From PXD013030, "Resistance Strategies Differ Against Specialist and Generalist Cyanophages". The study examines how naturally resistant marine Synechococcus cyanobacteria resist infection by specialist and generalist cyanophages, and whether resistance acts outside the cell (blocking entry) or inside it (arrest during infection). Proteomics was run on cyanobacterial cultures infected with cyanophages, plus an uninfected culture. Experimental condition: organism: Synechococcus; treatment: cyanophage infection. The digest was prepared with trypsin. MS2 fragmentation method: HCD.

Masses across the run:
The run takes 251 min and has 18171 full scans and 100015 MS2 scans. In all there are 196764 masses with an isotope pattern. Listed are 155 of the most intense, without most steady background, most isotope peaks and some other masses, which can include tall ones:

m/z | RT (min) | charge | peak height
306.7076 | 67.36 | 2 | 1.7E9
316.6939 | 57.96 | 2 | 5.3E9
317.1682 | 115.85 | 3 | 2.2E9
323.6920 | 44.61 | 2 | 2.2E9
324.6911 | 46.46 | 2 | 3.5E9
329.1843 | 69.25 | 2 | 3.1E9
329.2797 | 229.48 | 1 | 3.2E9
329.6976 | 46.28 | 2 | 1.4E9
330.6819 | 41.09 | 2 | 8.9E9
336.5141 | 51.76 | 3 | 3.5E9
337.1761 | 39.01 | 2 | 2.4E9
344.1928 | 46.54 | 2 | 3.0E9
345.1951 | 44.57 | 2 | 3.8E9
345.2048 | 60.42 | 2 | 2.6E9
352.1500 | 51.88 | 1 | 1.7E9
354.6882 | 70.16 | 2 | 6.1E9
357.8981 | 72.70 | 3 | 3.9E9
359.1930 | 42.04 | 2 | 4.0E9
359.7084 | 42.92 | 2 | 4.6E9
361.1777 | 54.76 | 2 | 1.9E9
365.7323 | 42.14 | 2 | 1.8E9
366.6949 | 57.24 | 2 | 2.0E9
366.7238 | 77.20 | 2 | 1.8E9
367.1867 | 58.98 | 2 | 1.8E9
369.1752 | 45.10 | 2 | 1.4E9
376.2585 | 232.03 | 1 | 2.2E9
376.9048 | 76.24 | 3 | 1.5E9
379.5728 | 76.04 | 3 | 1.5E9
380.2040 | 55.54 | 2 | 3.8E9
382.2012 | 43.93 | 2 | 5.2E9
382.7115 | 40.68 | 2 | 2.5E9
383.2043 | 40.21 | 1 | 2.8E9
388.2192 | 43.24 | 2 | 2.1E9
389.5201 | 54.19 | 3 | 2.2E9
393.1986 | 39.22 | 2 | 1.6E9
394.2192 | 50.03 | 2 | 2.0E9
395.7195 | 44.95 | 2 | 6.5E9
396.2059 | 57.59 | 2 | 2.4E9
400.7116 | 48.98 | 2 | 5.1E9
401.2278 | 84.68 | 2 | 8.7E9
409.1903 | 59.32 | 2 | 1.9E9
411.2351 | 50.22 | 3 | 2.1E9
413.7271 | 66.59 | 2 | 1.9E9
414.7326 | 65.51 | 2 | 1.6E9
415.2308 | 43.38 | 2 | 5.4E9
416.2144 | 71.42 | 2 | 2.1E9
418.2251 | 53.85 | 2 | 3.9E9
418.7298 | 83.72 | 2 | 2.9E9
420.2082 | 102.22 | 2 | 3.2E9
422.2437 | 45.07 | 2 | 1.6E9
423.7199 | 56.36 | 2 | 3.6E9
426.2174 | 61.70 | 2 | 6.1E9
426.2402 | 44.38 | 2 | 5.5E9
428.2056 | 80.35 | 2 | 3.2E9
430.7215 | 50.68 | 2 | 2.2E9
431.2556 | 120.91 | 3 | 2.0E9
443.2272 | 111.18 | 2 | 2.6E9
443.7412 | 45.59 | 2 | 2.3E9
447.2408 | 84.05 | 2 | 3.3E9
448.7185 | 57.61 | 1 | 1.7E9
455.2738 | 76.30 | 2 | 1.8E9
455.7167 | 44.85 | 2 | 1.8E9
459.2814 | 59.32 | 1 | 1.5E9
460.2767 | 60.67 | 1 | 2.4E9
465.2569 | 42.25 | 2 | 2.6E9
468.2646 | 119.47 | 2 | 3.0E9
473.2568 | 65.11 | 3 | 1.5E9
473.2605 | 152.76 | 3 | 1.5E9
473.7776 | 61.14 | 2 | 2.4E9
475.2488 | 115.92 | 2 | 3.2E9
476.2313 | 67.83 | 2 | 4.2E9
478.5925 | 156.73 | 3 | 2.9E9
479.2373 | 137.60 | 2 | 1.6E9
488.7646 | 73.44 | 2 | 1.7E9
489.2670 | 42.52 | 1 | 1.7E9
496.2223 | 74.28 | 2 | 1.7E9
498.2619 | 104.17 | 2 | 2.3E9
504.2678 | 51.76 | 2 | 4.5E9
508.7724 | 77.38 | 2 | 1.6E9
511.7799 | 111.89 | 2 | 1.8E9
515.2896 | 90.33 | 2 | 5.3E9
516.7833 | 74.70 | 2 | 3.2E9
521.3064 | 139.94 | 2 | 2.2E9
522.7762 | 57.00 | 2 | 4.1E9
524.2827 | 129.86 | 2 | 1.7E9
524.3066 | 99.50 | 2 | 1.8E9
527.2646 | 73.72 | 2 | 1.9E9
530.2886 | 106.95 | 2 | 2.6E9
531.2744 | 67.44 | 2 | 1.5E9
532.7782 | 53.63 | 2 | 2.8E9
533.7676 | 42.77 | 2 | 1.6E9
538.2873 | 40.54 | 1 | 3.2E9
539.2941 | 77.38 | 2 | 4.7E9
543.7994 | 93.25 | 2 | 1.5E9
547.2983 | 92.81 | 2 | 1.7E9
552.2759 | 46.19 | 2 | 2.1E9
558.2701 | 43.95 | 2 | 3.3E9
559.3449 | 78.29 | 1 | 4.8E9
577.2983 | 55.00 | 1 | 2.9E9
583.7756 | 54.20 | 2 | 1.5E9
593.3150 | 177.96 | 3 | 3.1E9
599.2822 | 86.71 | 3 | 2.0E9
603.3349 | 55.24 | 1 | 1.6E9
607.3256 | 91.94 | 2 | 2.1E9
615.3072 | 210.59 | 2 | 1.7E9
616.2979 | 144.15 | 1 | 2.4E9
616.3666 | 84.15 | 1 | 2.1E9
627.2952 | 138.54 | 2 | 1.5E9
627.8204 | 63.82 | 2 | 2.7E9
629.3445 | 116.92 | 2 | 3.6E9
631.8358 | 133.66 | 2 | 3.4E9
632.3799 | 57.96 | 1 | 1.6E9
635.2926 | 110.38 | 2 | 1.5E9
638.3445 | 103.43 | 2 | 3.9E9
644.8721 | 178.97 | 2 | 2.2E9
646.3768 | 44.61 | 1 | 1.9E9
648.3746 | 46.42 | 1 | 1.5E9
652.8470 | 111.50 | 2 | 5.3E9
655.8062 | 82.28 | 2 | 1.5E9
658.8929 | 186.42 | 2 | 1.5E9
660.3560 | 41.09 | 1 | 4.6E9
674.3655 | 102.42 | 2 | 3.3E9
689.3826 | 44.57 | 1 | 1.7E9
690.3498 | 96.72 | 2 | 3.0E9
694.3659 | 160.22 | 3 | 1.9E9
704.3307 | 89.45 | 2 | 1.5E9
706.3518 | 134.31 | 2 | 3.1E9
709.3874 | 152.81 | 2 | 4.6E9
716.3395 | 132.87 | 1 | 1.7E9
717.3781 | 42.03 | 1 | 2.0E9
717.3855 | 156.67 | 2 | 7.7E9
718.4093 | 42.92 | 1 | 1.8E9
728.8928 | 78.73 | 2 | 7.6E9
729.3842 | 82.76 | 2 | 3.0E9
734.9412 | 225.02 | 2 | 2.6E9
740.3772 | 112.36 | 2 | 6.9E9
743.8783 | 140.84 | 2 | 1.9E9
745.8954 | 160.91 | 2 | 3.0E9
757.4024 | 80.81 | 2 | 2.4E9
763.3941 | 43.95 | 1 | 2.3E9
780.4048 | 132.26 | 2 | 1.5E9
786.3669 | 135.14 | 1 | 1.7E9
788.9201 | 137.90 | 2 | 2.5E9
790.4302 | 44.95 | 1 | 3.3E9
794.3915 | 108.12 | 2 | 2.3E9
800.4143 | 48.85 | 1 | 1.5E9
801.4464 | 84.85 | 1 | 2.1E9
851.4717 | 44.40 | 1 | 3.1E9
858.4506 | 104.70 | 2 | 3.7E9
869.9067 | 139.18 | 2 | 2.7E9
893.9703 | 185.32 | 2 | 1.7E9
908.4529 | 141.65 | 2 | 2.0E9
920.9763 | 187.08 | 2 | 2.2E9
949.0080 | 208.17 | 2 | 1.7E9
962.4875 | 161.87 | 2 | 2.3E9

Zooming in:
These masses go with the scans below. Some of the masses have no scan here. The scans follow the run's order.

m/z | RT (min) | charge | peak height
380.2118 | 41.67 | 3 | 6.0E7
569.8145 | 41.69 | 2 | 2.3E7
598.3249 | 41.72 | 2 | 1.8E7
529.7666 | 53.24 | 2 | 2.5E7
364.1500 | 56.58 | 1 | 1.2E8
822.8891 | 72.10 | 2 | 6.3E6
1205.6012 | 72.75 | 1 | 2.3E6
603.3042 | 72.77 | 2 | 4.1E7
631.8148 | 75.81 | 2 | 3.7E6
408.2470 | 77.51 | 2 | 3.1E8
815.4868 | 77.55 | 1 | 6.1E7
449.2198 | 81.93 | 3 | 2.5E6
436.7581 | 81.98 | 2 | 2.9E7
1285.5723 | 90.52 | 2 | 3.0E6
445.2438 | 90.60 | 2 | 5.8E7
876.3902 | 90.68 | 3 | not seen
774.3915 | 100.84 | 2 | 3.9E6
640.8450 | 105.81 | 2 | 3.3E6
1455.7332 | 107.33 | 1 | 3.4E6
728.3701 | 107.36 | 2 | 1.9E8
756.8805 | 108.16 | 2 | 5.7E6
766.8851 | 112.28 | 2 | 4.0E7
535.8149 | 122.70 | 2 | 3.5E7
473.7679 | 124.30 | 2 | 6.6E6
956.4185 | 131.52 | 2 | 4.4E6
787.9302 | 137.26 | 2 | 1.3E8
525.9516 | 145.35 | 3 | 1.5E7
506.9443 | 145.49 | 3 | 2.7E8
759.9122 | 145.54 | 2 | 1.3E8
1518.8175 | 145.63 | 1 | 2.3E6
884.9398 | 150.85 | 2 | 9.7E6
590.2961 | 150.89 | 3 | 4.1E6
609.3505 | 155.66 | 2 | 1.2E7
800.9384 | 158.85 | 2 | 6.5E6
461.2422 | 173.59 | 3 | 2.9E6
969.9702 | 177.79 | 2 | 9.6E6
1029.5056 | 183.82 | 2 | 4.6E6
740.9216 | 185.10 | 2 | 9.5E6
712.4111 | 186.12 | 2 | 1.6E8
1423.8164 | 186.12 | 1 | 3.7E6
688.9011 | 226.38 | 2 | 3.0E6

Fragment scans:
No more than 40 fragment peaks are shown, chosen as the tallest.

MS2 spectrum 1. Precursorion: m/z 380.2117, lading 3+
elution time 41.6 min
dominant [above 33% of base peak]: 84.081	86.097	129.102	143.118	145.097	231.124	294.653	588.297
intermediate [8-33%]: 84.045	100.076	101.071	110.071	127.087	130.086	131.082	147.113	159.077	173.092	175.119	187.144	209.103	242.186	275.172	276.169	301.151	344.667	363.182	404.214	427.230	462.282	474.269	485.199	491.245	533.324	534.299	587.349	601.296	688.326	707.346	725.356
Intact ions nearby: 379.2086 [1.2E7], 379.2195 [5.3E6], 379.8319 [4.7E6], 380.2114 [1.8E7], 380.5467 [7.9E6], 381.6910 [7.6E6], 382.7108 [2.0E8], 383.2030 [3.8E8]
Matched peaks: y(1) (147.113); y(3) (275.172); y(4) (404.214); y(5) (491.245); y(6) (588.297); y(6)^2+ (294.653); y(7) (725.356); y(7)^2+ (363.182); y(8)^2+ (427.230); y(10)^2+ (534.299); b(2) (173.092); b(5)^2+ (276.169); y(1)-H2O (129.102); y(1)-NH3 (130.086); y(7)-H2O (707.346); b(5)-H2O (533.324); a(2) (145.097); internal-IK (242.186); imm E-H2O (84.045); imm K-NH3 (84.081); imm L/I (86.097); imm H (110.071)
Peptide call: ATIKHPSEGAK, 99%

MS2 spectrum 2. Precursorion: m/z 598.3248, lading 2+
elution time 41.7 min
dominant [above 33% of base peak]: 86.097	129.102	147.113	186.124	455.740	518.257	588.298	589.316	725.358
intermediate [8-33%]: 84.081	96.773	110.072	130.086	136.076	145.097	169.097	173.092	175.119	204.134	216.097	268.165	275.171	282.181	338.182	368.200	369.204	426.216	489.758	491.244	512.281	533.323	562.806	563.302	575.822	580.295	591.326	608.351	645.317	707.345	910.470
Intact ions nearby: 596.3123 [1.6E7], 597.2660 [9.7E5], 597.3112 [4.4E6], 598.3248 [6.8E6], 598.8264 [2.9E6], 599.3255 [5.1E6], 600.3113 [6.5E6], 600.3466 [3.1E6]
Relative to scan 1, the neutral mass is about 57.02 Da heavier. Shared peaks include that scan's b(2), y(1), y(3), y(5), y(6) and y(7). Shifted by that mass, divided by the ion's charge: scan 1's y(8)^2+ to 455.740, y(10)^2+ to 562.806.
Matched peaks: y(1) (147.113); y(3) (275.171); y(5) (491.244); y(6) (588.298); y(7) (725.358); y(8) (910.470); y(8)^2+ (455.740); y(9)^2+ (512.281); y(10)^2+ (562.806); b(2) (173.092); b(5) (608.351); b(9)^2+ (489.758); y(1)-H2O (129.102); y(1)-NH3 (130.086); y(7)-H2O (707.345); b(3)-H2O (268.165); b(5)-NH3 (591.326); a(2) (145.097); prec-H2O^2+ (589.316); internal-IK[Carbamidomethyl]HP (533.323); imm K-NH3 (84.081); imm L/I (86.097); imm H (110.072)
Peptide call: ATIK[Carbamidomethyl]HPSEGAK, 75%

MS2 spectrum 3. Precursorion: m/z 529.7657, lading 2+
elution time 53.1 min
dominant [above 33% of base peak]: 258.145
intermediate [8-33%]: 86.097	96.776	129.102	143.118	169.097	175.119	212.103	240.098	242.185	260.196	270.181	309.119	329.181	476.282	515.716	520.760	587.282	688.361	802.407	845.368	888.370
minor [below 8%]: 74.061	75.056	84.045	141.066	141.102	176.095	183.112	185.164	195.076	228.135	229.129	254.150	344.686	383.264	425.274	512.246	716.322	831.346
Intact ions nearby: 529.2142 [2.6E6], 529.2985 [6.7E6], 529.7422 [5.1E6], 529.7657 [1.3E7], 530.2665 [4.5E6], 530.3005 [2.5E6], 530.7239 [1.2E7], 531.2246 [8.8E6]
Matched peaks: y(1) (175.119); y(4) (476.282); y(6) (688.361); y(6)^2+ (344.686); y(7) (802.407); b(2)-NH3 (240.098); a(2) (229.129); prec-H2O^2+ (520.760); imm T (74.061); imm Q-NH3 (84.045); imm L/I (86.097)
Peptide call: [Carbamidomethyl]-QANPDLTSR, 65%

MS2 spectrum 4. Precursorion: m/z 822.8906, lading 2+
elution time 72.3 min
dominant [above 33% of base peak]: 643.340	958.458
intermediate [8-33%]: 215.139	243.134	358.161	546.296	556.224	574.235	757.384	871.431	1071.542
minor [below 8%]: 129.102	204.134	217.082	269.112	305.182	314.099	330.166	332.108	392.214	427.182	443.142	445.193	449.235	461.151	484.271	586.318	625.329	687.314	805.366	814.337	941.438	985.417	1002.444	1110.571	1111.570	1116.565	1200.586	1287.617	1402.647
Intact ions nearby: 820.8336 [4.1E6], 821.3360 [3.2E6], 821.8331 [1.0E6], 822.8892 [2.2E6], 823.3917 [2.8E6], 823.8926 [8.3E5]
Matched peaks: no assignments
Peptide call: no peptide assigned

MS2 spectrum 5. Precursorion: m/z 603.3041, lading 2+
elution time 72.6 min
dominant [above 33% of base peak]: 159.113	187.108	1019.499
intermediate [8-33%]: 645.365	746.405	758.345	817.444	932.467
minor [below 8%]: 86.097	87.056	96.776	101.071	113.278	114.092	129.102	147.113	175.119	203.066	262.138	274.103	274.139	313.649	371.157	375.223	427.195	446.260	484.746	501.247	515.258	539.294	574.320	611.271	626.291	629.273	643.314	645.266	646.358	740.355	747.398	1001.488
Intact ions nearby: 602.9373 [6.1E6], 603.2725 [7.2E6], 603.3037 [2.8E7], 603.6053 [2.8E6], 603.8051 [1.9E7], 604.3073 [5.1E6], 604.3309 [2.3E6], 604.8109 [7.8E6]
Matched peaks: y(1) (147.113); y(2) (262.138); y(3) (375.223); y(4) (446.260); y(5) (574.320); y(7) (746.405); y(8) (817.444); y(9) (932.467); y(10) (1019.499); b(2) (187.108); b(3) (274.139); y(1)-H2O (129.102); y(10)-H2O (1001.488); y(10)-H2O^2+ (501.247); b(4)-H2O (371.157); a(2) (159.113); internal-SD (203.066); internal-SDA (274.103); imm L/I (86.097); imm Q (101.071)
Peptide call: SVSDATAQAIDK, 99%

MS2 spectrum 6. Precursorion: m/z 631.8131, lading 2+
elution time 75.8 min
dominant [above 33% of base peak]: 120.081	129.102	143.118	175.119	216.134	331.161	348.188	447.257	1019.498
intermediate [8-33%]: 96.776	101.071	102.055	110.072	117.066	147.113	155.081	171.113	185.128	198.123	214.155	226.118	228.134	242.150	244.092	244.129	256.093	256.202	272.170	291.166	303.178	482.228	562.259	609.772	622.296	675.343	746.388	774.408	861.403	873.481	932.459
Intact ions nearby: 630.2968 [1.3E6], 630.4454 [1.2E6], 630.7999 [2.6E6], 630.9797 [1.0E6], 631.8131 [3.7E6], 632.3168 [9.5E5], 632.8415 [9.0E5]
Matched peaks: y(1) (147.113); y(9) (932.459); y(10) (1019.498); b(2) (244.129); b(3) (331.161); y(1)-H2O (129.102); b(2)-H2O (226.118); a(1) (117.066); a(2) (216.134); imm Q (101.071)
Peptide call: [Carbamidomethyl]-SVSDATAQAIDK, 30%

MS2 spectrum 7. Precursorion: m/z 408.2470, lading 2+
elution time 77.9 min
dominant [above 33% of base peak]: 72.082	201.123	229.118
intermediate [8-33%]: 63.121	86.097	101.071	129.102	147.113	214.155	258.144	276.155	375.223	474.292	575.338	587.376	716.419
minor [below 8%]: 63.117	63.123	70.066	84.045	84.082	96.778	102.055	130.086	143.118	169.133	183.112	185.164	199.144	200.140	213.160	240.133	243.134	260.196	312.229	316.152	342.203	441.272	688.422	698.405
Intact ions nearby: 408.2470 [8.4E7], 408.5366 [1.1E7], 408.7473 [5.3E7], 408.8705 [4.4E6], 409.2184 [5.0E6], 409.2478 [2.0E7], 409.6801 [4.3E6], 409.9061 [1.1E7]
Matched peaks: y(1) (147.113); y(2) (276.155); y(3) (375.223); y(4) (474.292); y(5) (587.376); y(6) (716.419); b(2) (229.118); b(3) (342.203); b(4) (441.272); y(1)-H2O (129.102); y(1)-NH3 (130.086); y(2)-H2O (258.144); y(6)-H2O (698.405); a(2) (201.123); internal-IV-CO (185.164); internal-VV (199.144); internal-IV (213.160); internal-EI (243.134); internal-IVV (312.229); imm V (72.082); imm E-H2O (84.045); imm K-NH3 (84.082); imm L/I (86.097); imm E (102.055)
Peptide call: VEIVVEK, 99%

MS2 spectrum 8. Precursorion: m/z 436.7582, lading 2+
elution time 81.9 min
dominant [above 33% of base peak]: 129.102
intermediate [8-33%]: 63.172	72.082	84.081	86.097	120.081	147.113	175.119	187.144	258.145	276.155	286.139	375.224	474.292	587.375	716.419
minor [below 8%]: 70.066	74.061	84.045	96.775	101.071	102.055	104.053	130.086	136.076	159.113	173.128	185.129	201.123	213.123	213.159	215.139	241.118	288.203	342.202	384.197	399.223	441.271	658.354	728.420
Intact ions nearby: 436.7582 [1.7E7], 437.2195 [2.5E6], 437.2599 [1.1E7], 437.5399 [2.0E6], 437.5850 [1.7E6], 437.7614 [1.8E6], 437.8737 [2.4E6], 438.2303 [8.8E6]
Against scan 7, this peptide measures about 57.02 Da heavier. The peaks in common include that scan's y(1), y(2), y(3), y(4), y(5) and y(6). Shifted by that mass: scan 7's b(2) to 286.139, b(3) to 399.223.
Matched peaks: y(1) (147.113); y(2) (276.155); y(3) (375.224); y(4) (474.292); y(5) (587.375); y(6) (716.419); b(2) (286.139); b(3) (399.223); y(1)-NH3 (130.086); a(1) (129.102); a(2) (258.145); internal-IV (213.159); internal-EIV (342.202); internal-EIVV (441.271); imm V (72.082); imm E-H2O (84.045); imm K-NH3 (84.081); imm L/I (86.097); imm E (102.055)
Peptide call: [Carbamidomethyl]-VEIVVEK, 85%

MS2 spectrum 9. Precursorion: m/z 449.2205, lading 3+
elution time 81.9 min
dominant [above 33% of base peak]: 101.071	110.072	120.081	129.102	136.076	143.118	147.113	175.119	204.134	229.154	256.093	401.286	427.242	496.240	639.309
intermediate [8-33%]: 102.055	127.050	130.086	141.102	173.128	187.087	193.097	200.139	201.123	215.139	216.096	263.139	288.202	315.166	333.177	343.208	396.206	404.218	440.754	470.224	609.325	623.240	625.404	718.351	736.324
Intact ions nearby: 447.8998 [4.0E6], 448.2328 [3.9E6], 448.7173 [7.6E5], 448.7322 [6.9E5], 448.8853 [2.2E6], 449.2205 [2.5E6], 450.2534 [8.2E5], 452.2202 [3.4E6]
Matched peaks: y(1) (147.113); y(2) (204.134); y(3) (333.177); y(4) (496.240); y(5) (609.325); b(6) (623.240); b(7) (736.324); y(1)-H2O (129.102); y(1)-NH3 (130.086); y(3)-H2O (315.166); imm E (102.055); imm H (110.072); imm Y (136.076)
Peptide call: SPDHGELLYEGK with an M+1 precursor, 99%

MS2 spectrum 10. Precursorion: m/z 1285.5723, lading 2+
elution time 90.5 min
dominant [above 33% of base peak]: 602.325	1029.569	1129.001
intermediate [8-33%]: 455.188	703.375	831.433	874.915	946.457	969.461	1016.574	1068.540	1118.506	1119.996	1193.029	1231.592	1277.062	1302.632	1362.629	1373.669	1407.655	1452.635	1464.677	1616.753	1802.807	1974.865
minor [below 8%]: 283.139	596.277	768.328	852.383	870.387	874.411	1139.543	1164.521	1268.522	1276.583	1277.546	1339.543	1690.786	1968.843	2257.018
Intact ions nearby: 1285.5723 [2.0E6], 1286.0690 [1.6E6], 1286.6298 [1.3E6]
Matched peaks: y(5) (602.325); y(6) (703.375); y(7) (831.433); y(8) (946.457); y(10) (1118.506); y(11) (1231.592); y(12) (1302.632); y(13) (1373.669); y(16) (1616.753); y(18) (1802.807); y(20) (1974.865); y(23) (2257.018); y(23)^2+ (1129.001); y(24)^2+ (1164.521); y(25)^2+ (1193.029); b(7) (596.277); b(9) (768.328); b(15) (1268.522); b(16) (1339.543); b(17) (1452.635); y(23)-H2O^2+ (1119.996); prec-NH3^2+ (1277.062); internal-PGQ (283.139); internal-PGQGD (455.188)
Peptide call: GQGAPGQGDGEGGEAALGDDQTPTTQR, 99%

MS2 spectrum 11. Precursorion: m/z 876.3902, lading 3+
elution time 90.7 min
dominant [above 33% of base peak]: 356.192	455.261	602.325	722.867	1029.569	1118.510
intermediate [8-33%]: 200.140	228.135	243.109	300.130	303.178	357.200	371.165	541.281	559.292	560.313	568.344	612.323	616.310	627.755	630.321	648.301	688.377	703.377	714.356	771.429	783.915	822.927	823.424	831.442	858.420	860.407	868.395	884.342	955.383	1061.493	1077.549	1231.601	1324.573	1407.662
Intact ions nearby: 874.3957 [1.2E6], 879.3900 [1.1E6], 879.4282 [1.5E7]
Matched peaks: y(2) (303.178); y(5) (602.325); y(6) (703.377); y(7) (831.442); y(9) (1061.493); y(10) (1118.510); y(11) (1231.601); y(11)^2+ (616.310); b(2) (243.109); b(3) (300.130); b(4) (371.165)
Peptide call: [Carbamidomethyl]-GQGAPGQGDGEGGEAALGDDQTPTTQR, 35%

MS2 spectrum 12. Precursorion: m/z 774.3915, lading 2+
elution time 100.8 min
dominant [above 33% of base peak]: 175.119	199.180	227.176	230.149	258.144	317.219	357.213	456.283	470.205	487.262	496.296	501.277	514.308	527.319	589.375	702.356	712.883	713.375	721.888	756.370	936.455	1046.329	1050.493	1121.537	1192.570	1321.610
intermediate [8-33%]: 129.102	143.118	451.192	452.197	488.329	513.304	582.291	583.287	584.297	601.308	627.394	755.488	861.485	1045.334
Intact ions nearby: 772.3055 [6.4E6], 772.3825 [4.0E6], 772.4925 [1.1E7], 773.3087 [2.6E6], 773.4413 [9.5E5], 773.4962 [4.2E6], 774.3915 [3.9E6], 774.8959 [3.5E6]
Matched peaks: y(1) (175.119); y(4) (487.262); y(5) (601.308); y(6) (702.356); y(8) (936.455); y(9) (1050.493); y(10) (1121.537); y(11) (1192.570); y(12) (1321.610); b(2) (227.176); y(5)-H2O (583.287); y(7)-NH3 (756.370); a(2) (199.180)
Peptide call: IIEAANYATNPTNR, 99%

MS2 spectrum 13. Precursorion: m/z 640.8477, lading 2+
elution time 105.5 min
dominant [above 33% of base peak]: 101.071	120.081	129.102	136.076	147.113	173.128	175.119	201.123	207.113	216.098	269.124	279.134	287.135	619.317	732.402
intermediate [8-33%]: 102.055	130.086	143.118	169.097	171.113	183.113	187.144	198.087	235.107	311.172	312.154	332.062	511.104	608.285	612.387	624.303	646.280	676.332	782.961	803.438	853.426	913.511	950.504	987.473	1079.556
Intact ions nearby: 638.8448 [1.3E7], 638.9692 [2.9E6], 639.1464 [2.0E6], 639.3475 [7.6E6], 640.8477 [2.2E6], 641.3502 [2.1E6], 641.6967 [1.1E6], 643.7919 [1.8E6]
Matched peaks: y(1) (147.113); y(1)-H2O (129.102); y(1)-NH3 (130.086); b(2)-NH3 (169.097); imm Q (101.071); imm F (120.081)
Peptide call: KGDAIQLSFSSK, 60%

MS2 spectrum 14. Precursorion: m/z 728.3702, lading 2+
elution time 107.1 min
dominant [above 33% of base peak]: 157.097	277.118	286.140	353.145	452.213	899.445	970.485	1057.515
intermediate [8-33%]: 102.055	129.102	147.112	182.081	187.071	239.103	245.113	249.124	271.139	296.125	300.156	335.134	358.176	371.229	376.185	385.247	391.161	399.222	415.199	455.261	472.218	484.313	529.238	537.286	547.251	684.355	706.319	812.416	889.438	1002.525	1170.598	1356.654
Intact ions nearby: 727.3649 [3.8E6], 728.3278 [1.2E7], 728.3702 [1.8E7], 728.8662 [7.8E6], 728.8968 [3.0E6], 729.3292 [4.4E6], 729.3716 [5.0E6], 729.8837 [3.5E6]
Matched peaks: y(1) (147.112); y(5) (537.286); y(6) (684.355); y(7) (812.416); y(8) (899.445); y(9) (970.485); y(10) (1057.515); y(11) (1170.598); y(13) (1356.654); b(2) (157.097); b(3) (286.140); b(4) (399.222); a(2) (129.102); a(4) (371.229); internal-GE (187.071); internal-GEL (300.156); imm E (102.055)
Peptide call: VGELSASQFSTTTK, 99%

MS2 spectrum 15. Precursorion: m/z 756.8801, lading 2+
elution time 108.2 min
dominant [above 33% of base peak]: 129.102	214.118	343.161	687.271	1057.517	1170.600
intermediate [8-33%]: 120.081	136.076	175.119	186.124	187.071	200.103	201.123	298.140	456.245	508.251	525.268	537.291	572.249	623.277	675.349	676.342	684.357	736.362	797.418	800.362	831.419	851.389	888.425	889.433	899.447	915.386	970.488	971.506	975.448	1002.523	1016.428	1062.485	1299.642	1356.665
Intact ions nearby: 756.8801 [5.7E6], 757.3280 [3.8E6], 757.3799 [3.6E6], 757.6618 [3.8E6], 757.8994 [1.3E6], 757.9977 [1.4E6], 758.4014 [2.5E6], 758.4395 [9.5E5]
Compared with scan 14, this peptide measures about 57.02 Da heavier. The peaks in common include scan 14's y(5), y(6), y(8), y(9), y(10), y(11) and y(13). Moved by the same mass: that scan's b(2) to 214.118, b(3) to 343.161, b(4) to 456.245.
Matched peaks: y(5) (537.291); y(6) (684.357); y(8) (899.447); y(9) (970.488); y(10) (1057.517); y(11) (1170.600); y(12) (1299.642); y(13) (1356.665); b(2) (214.118); b(3) (343.161); b(4) (456.245); b(5)-H2O (525.268); a(1) (129.102); a(2) (186.124); internal-GE (187.071); internal-LS (201.123); imm F (120.081)
Peptide call: [Carbamidomethyl]-VGELSASQFSTTTK, 85%

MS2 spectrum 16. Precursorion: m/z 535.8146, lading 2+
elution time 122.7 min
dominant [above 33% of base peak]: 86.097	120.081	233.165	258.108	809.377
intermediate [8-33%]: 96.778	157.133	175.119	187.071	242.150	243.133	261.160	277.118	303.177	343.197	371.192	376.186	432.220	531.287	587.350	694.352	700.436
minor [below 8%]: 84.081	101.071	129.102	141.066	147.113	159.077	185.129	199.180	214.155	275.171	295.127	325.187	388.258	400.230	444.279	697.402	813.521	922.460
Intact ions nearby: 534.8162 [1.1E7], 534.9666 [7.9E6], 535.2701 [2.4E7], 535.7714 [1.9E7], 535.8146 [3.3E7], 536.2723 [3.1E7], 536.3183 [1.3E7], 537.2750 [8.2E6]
Matched peaks: y(1) (147.113); y(2) (275.171); y(3) (388.258); y(5) (587.350); y(6) (700.436); y(7) (813.521); b(2) (187.071); b(3) (258.108); b(4) (371.192); y(1)-H2O (129.102); a(2) (159.077); a(4) (343.197); imm K-NH3 (84.081); imm L/I (86.097); imm Q (101.071)
Peptide call: ADALIAQLQK, 99%

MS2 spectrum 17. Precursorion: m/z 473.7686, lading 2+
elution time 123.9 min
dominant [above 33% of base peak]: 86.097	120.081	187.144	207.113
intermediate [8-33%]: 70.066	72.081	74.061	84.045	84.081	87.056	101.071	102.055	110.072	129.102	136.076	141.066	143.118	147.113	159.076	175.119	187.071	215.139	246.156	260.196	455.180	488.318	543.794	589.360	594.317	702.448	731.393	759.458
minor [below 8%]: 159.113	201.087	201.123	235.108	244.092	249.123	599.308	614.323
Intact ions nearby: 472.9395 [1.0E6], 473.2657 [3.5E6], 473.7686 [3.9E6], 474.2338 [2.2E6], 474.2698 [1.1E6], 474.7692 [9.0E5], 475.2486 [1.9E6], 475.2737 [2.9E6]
Matched peaks: y(1) (147.113); y(4) (488.318); y(6) (731.393); b(2) (215.139); y(1)-H2O (129.102); a(1) (74.061); a(2) (187.144); imm Q-NH3 (84.045); imm K-NH3 (84.081); imm L/I (86.097); imm Q (101.071)
Peptide call: TLQDLIDK with an M+1 precursor, 30%

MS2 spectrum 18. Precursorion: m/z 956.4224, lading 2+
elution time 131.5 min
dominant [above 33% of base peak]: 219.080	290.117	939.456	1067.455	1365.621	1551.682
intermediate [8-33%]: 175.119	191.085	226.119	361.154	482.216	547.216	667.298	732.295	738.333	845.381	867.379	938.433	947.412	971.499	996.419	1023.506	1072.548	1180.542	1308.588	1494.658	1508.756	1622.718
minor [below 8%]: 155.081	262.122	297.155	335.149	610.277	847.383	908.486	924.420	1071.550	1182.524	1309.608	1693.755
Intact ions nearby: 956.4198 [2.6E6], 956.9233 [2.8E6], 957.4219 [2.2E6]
Matched peaks: y(1) (175.119); y(2) (335.149); y(3) (482.216); y(4) (610.277); y(5) (667.298); y(6) (738.333); y(7) (867.379); y(8) (996.419); y(9) (1067.455); y(10) (1180.542); y(11) (1308.588); y(12) (1365.621); y(13) (1494.658); y(14) (1551.682); y(15) (1622.718); y(16) (1693.755); y(16)^2+ (847.383); b(2) (219.080); b(3) (290.117); b(4) (361.154); b(6) (547.216); b(8) (732.295); b(9) (845.381); b(2)-CH4SO (155.081); b(3)-CH4SO (226.119); b(4)-CH4SO (297.155); a(2) (191.085); a(3) (262.122); prec-CH4SO^2+ (924.420); prec-H2O^2+ (947.412)
Peptide call: M[Oxidation]AAAGEGQIAEEAGQFC[Carbamidomethyl]R, 99%

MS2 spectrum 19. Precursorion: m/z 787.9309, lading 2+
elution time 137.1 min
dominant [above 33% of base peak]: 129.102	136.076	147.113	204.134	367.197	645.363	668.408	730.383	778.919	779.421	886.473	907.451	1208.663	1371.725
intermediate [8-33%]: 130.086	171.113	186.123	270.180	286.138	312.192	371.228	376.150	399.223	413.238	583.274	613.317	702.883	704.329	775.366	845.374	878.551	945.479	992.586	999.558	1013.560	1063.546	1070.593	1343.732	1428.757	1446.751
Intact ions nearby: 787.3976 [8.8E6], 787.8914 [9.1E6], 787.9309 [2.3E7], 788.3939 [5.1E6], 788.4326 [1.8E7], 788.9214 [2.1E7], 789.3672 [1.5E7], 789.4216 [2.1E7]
Matched peaks: y(1) (147.113); y(2) (204.134); y(3) (367.197); y(5) (583.274); y(8) (907.451); y(9) (1063.546); y(11)^2+ (645.363); y(12)^2+ (702.883); b(2) (171.113); b(3) (286.138); b(4) (399.223); b(6) (668.408); b(8) (878.551); b(9) (992.586); b(11) (1208.663); b(12) (1371.725); b(13) (1428.757); y(1)-H2O (129.102); y(1)-NH3 (130.086); y(2)-H2O (186.123); a(4) (371.228); a(12) (1343.732); prec-H2O^2+ (778.919); prec-NH3^2+ (779.421); internal-PLNSEY (704.329); imm Y (136.076)
Peptide call: LGDLLRPLNSEYGK, 50%; else LGDILRPLNSEYGK, 50%
Likely interfering peptide: ETYIALGVPTQSAAR (2+, m/z 788.92): y(7) (730.383); y(9) (886.473); y(10) (999.558); y(11) (1070.593)

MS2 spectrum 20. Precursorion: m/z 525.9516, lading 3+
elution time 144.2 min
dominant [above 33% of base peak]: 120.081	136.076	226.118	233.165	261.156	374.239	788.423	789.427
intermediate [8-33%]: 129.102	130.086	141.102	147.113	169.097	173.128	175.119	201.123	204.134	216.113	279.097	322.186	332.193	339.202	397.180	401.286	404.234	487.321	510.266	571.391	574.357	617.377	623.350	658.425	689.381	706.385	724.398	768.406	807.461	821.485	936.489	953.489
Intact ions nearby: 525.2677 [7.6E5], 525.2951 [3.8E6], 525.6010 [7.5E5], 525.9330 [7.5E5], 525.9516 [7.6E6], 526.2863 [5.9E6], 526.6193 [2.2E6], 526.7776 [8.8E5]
Matched peaks: no assignments
Peptide call: not identified

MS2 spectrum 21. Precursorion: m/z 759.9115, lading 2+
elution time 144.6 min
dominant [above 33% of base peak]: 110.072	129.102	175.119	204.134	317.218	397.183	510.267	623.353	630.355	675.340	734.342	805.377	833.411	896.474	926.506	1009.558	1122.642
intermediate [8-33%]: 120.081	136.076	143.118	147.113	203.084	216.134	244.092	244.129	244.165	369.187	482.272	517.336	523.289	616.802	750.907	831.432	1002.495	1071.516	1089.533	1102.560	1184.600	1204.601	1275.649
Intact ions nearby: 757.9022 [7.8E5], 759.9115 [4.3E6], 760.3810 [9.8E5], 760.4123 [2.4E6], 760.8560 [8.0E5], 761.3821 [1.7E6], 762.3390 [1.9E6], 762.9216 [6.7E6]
Matched peaks: y(1) (147.113); y(2) (204.134); y(3) (317.218); y(5) (517.336); y(8) (896.474); y(9) (1009.558); y(10) (1122.642); y(11)^2+ (630.355); b(4) (397.183); b(5) (510.267); b(6) (623.353); b(9) (1002.495); b(10) (1089.533); y(1)-H2O (129.102); b(10)-H2O (1071.516); b(11)-H2O (1184.600); a(4) (369.187); a(5) (482.272); prec-H2O^2+ (750.907); imm H (110.072); imm Y (136.076)
Peptide call: TSAHLLTYDSILGK, 99%

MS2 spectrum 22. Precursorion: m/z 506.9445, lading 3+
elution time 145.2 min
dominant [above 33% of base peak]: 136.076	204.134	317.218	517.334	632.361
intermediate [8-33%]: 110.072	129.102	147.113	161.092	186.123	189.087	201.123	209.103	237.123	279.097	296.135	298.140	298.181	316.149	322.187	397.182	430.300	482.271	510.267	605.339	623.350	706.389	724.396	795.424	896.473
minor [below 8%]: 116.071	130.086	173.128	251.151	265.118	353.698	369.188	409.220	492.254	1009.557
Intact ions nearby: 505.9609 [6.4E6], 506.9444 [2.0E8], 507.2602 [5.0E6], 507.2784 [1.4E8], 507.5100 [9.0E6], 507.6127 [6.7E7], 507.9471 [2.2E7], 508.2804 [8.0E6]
The same neutral mass as scan 21, at another charge. Shared peaks include that scan's b(5), b(6), y(1), y(2), y(3), y(5), y(8) and y(9).
Matched peaks: y(1) (147.113); y(2) (204.134); y(3) (317.218); y(4) (430.300); y(5) (517.334); y(6) (632.361); y(7) (795.424); y(8) (896.473); y(9) (1009.557); b(2) (189.087); b(4) (397.182); b(5) (510.267); b(6) (623.350); b(7) (724.396); y(1)-H2O (129.102); y(1)-NH3 (130.086); y(2)-H2O (186.123); b(5)-H2O (492.254); b(6)-H2O (605.339); b(7)-H2O (706.389); b(7)-H2O^2+ (353.698); a(2) (161.092); a(4) (369.188); a(5) (482.271); internal-SI-CO (173.128); internal-SI (201.123); internal-AH (209.103); internal-TY-CO (237.123); internal-HL (251.151); internal-TY (265.118); internal-YD (279.097); internal-SAH (296.135); internal-DSI-H2O (298.140); internal-DSI (316.149); internal-AHL (322.187); internal-SAHL (409.220); imm H (110.072); imm Y (136.076)
Peptide call: TSAHLLTYDSILGK, 99%

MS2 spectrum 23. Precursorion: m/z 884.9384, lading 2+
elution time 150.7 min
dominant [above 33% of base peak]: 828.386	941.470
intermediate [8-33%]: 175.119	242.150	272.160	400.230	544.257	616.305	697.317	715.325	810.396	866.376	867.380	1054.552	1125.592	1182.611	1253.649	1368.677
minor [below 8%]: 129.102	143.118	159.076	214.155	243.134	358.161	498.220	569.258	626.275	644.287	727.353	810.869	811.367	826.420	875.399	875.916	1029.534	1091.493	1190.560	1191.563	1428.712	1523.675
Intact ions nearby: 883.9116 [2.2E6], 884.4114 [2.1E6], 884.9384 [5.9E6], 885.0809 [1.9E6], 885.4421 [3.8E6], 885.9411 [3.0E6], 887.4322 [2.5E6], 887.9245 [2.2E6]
Matched peaks: y(1) (175.119); y(3) (400.230); y(5) (616.305); y(7) (828.386); y(8) (941.470); y(9) (1054.552); y(10) (1125.592); y(11) (1182.611); y(12) (1253.649); y(13) (1368.677); b(2) (159.076); b(3) (272.160); b(7) (644.287); b(8) (715.325); b(5)-H2O (498.220); b(6)-H2O (569.258); b(7)-H2O (626.275); b(8)-H2O (697.317); b(9)-H2O (810.396); internal-GAL (242.150); internal-LE (243.134); internal-LED (358.161)
Peptide call: SALEDAGALLPDSEPQR, 99%

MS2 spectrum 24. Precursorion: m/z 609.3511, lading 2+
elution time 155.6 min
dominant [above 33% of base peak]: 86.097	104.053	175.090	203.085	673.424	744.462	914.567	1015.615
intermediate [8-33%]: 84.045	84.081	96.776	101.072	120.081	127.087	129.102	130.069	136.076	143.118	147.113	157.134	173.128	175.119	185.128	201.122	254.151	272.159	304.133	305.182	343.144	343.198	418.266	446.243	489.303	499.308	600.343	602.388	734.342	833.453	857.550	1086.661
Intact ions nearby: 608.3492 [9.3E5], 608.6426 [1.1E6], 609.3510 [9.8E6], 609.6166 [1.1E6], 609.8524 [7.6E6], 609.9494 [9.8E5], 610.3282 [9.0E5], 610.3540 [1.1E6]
Matched peaks: y(1) (147.113); y(3) (305.182); y(4) (418.266); y(5) (489.303); y(6) (602.388); y(7) (673.424); y(8) (744.462); y(9) (857.550); y(10) (914.567); y(11) (1015.615); y(12) (1086.661); b(2) (203.085); b(3) (304.133); y(1)-H2O (129.102); y(11)-H2O^2+ (499.308); b(4)-H2O (343.144); a(2) (175.090); prec-H2O^2+ (600.343); internal-LA-CO (157.134); internal-LA (185.128); internal-TGL-H2O (254.151); internal-TGL (272.159); internal-ATGL (343.198); imm K-NH3 (84.081); imm L/I (86.097); imm M (104.053)
Peptide call: MATGLAAIALGTK, 99%

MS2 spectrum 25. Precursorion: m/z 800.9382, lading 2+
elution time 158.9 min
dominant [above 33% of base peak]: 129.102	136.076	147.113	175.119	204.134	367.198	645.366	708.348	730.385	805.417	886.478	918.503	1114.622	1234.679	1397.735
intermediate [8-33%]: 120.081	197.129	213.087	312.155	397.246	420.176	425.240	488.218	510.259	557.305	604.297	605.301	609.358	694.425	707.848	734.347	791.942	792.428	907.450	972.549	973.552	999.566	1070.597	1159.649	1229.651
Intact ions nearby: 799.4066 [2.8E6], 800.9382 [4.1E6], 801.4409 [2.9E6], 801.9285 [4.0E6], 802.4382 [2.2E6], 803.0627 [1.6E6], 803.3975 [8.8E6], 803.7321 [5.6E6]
Matched peaks: y(1) (147.113); y(2) (204.134); y(3) (367.198); y(8) (907.450); y(11)^2+ (645.366); b(2) (197.129); b(3) (312.155); b(4) (425.240); b(6) (694.425); b(11) (1234.679); b(12) (1397.735); y(1)-H2O (129.102); a(4) (397.246); prec-NH3^2+ (792.428); imm Y (136.076)
Peptide call: [Delta:H(2)C(2)]-LGDLLRPLNSEYGK, 45%; else [Delta:H(2)C(2)]-LGDILRPLNSEYGK, 45%

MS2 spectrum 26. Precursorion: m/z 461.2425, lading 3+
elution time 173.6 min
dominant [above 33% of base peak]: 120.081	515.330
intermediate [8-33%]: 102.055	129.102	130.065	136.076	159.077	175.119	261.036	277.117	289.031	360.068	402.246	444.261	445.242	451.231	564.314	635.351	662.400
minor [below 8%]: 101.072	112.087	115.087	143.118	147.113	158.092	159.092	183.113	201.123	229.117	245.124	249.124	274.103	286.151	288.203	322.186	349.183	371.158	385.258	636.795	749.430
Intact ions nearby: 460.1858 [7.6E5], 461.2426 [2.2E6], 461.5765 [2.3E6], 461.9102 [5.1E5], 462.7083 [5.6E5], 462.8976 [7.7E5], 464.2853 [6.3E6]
Matched peaks: y(1) (175.119); y(2) (288.203); y(3) (402.246); y(4) (515.330); y(5) (662.400); y(6) (749.430); b(2) (277.117); y(1)-NH3 (158.092); a(2) (249.124); internal-EV-CO (201.123); internal-EV (229.117); imm Q (101.072); imm E (102.055); imm R-NH3 (112.087); imm F (120.081)
Peptide call: FEVEQSFINLR, 99%

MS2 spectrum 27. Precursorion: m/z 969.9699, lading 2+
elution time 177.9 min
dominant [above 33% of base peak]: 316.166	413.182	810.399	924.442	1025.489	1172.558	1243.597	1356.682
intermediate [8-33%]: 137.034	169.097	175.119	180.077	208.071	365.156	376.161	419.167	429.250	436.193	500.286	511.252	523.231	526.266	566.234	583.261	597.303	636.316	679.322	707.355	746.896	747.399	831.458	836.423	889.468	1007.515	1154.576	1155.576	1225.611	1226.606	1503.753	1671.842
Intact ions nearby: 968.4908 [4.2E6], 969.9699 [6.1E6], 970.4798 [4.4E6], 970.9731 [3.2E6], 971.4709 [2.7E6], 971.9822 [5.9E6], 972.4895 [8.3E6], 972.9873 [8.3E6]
Matched peaks: y(10) (1007.515); y(11) (1154.576); y(12) (1225.611); y(18)-H2O^2+ (924.442); y(11) isotope (1155.576); y(12) isotope (1226.606)
Peptide call: AFTSSM[Oxidation]AAFSSAWTLGTGK with an M+2 precursor, 60%

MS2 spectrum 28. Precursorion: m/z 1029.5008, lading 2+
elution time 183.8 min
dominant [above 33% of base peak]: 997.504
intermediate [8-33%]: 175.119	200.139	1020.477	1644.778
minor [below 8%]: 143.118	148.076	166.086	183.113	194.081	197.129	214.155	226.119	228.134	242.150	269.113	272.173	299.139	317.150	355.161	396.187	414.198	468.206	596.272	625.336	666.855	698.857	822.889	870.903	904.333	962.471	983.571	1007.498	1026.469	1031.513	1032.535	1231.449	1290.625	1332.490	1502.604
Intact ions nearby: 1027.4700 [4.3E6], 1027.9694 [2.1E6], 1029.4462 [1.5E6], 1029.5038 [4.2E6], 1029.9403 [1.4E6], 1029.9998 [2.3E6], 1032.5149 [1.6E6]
Matched peaks: no assignments
Peptide call: no reliable match

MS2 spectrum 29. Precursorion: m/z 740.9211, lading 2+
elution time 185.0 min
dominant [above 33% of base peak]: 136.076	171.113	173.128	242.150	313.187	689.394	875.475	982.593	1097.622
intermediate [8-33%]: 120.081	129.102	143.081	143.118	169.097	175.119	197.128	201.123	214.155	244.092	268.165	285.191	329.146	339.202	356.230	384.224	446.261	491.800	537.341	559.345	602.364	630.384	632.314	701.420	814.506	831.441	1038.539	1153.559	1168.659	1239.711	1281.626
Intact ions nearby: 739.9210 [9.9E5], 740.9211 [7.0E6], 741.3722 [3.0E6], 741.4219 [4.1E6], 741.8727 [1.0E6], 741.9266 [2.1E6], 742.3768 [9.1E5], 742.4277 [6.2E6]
Matched peaks: y(3) (446.261); y(4) (559.345); y(5) (630.384); y(6) (701.420); y(7) (814.506); y(9) (982.593); y(9)^2+ (491.800); y(10) (1097.622); y(11) (1168.659); b(2) (171.113); b(3) (242.150); b(4) (313.187); b(5) (384.224); y(1)-H2O (129.102); a(2) (143.118); a(3) (214.155); a(4) (285.191); a(5) (356.230); internal-AA (143.081); internal-PA (169.097); internal-AAAD (329.146); internal-PAIAAL (537.341)
Peptide call: GLAAADPAIAALIE[Carbamidomethyl]K, 75%

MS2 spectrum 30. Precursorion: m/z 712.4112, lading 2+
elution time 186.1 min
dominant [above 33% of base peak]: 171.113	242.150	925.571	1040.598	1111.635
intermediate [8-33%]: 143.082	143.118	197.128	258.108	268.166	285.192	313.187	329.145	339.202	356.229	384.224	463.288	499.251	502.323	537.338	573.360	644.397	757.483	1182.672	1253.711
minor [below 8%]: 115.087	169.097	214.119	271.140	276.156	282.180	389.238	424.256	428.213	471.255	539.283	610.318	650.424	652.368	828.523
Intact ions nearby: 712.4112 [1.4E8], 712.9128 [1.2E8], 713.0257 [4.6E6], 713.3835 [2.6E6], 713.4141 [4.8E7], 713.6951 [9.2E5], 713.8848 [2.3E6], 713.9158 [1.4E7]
Matched peaks: y(2) (276.156); y(3) (389.238); y(4) (502.323); y(5) (573.360); y(6) (644.397); y(7) (757.483); y(8) (828.523); y(9) (925.571); y(9)^2+ (463.288); y(10) (1040.598); y(11) (1111.635); y(12) (1182.672); y(13) (1253.711); b(2) (171.113); b(3) (242.150); b(4) (313.187); b(5) (384.224); b(6) (499.251); a(2) (143.118); a(4) (285.192); a(5) (356.229); a(6) (471.255); internal-AA-CO (115.087); internal-AA (143.082); internal-PA (169.097); internal-AAA (214.119); internal-AAD (258.108); internal-PAI (282.180); internal-AAAD (329.145); internal-PAIAA (424.256); internal-PAIAAL (537.338)
Peptide call: GLAAADPAIAALIEK, 99%

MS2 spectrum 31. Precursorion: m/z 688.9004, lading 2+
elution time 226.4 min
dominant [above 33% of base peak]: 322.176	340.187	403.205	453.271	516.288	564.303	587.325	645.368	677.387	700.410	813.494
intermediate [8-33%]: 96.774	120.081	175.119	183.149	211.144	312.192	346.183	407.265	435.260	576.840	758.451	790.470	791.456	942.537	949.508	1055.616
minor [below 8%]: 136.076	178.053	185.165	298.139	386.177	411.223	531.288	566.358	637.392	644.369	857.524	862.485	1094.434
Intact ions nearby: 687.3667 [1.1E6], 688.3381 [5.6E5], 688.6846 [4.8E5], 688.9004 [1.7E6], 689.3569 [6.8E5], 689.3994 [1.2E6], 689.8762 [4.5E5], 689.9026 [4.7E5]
Matched peaks: y(1) (175.119); y(3) (346.183); y(4) (403.205); y(5) (516.288); y(6) (587.325); y(7) (700.410); y(8) (813.494); y(9) (942.537); y(10) (1055.616); y(11)^2+ (576.840); b(3) (322.176); b(4) (435.260); b(5) (564.303); b(6) (677.387); b(7) (790.470); y(4)-NH3 (386.177); a(4) (407.265); internal-LP-CO (183.149); internal-LP (211.144); internal-PLE (340.187); internal-LPLE (453.271); internal-PLELL (566.358); internal-PLELLA (637.392)
Peptide call: [Gln->pyro-Glu]-QLPLELLALGGNR, 99%

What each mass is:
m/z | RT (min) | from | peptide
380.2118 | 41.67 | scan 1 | ATIKHPSEGAK
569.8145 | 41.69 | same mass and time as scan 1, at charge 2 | ATIKHPSEGAK
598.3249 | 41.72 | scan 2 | ATIK[Carbamidomethyl]HPSEGAK (uncertain)
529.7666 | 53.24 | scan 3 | [Carbamidomethyl]-QANPDLTSR (uncertain)
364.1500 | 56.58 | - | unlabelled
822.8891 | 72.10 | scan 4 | unlabelled
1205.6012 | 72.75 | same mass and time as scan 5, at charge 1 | SVSDATAQAIDK
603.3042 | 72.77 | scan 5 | SVSDATAQAIDK
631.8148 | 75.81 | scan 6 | [Carbamidomethyl]-SVSDATAQAIDK (only a guess)
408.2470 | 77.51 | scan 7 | VEIVVEK
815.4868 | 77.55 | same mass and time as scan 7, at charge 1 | VEIVVEK
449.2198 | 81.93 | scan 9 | SPDHGELLYEGK with an M+1 precursor
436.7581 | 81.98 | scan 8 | [Carbamidomethyl]-VEIVVEK
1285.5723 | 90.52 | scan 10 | GQGAPGQGDGEGGEAALGDDQTPTTQR
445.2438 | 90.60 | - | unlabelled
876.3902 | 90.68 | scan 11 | [Carbamidomethyl]-GQGAPGQGDGEGGEAALGDDQTPTTQR (only a guess)
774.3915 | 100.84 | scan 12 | IIEAANYATNPTNR
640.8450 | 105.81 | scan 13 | KGDAIQLSFSSK (uncertain)
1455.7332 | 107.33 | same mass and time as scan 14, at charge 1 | VGELSASQFSTTTK
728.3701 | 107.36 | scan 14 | VGELSASQFSTTTK
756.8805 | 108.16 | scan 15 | [Carbamidomethyl]-VGELSASQFSTTTK
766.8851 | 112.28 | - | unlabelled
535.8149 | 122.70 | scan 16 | ADALIAQLQK
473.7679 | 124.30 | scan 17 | TLQDLIDK with an M+1 precursor (only a guess)
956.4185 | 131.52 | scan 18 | M[Oxidation]AAAGEGQIAEEAGQFC[Carbamidomethyl]R
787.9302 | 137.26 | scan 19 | LGDLLRPLNSEYGK (I or L uncertain)
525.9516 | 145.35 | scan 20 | unlabelled
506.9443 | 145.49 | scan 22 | TSAHLLTYDSILGK
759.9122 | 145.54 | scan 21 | TSAHLLTYDSILGK
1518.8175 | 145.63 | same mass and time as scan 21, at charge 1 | TSAHLLTYDSILGK
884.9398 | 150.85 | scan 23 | SALEDAGALLPDSEPQR
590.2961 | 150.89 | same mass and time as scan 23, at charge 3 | SALEDAGALLPDSEPQR
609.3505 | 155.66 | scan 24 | MATGLAAIALGTK
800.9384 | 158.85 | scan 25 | [Delta:H(2)C(2)]-LGDLLRPLNSEYGK (I or L uncertain)
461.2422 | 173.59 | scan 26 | FEVEQSFINLR
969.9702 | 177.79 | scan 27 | AFTSSM[Oxidation]AAFSSAWTLGTGK with an M+2 precursor (uncertain)
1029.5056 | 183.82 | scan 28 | unlabelled
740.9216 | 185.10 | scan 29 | GLAAADPAIAALIE[Carbamidomethyl]K (uncertain)
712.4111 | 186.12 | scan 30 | GLAAADPAIAALIEK
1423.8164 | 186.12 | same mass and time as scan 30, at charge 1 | GLAAADPAIAALIEK
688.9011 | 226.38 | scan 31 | [Gln->pyro-Glu]-QLPLELLALGGNR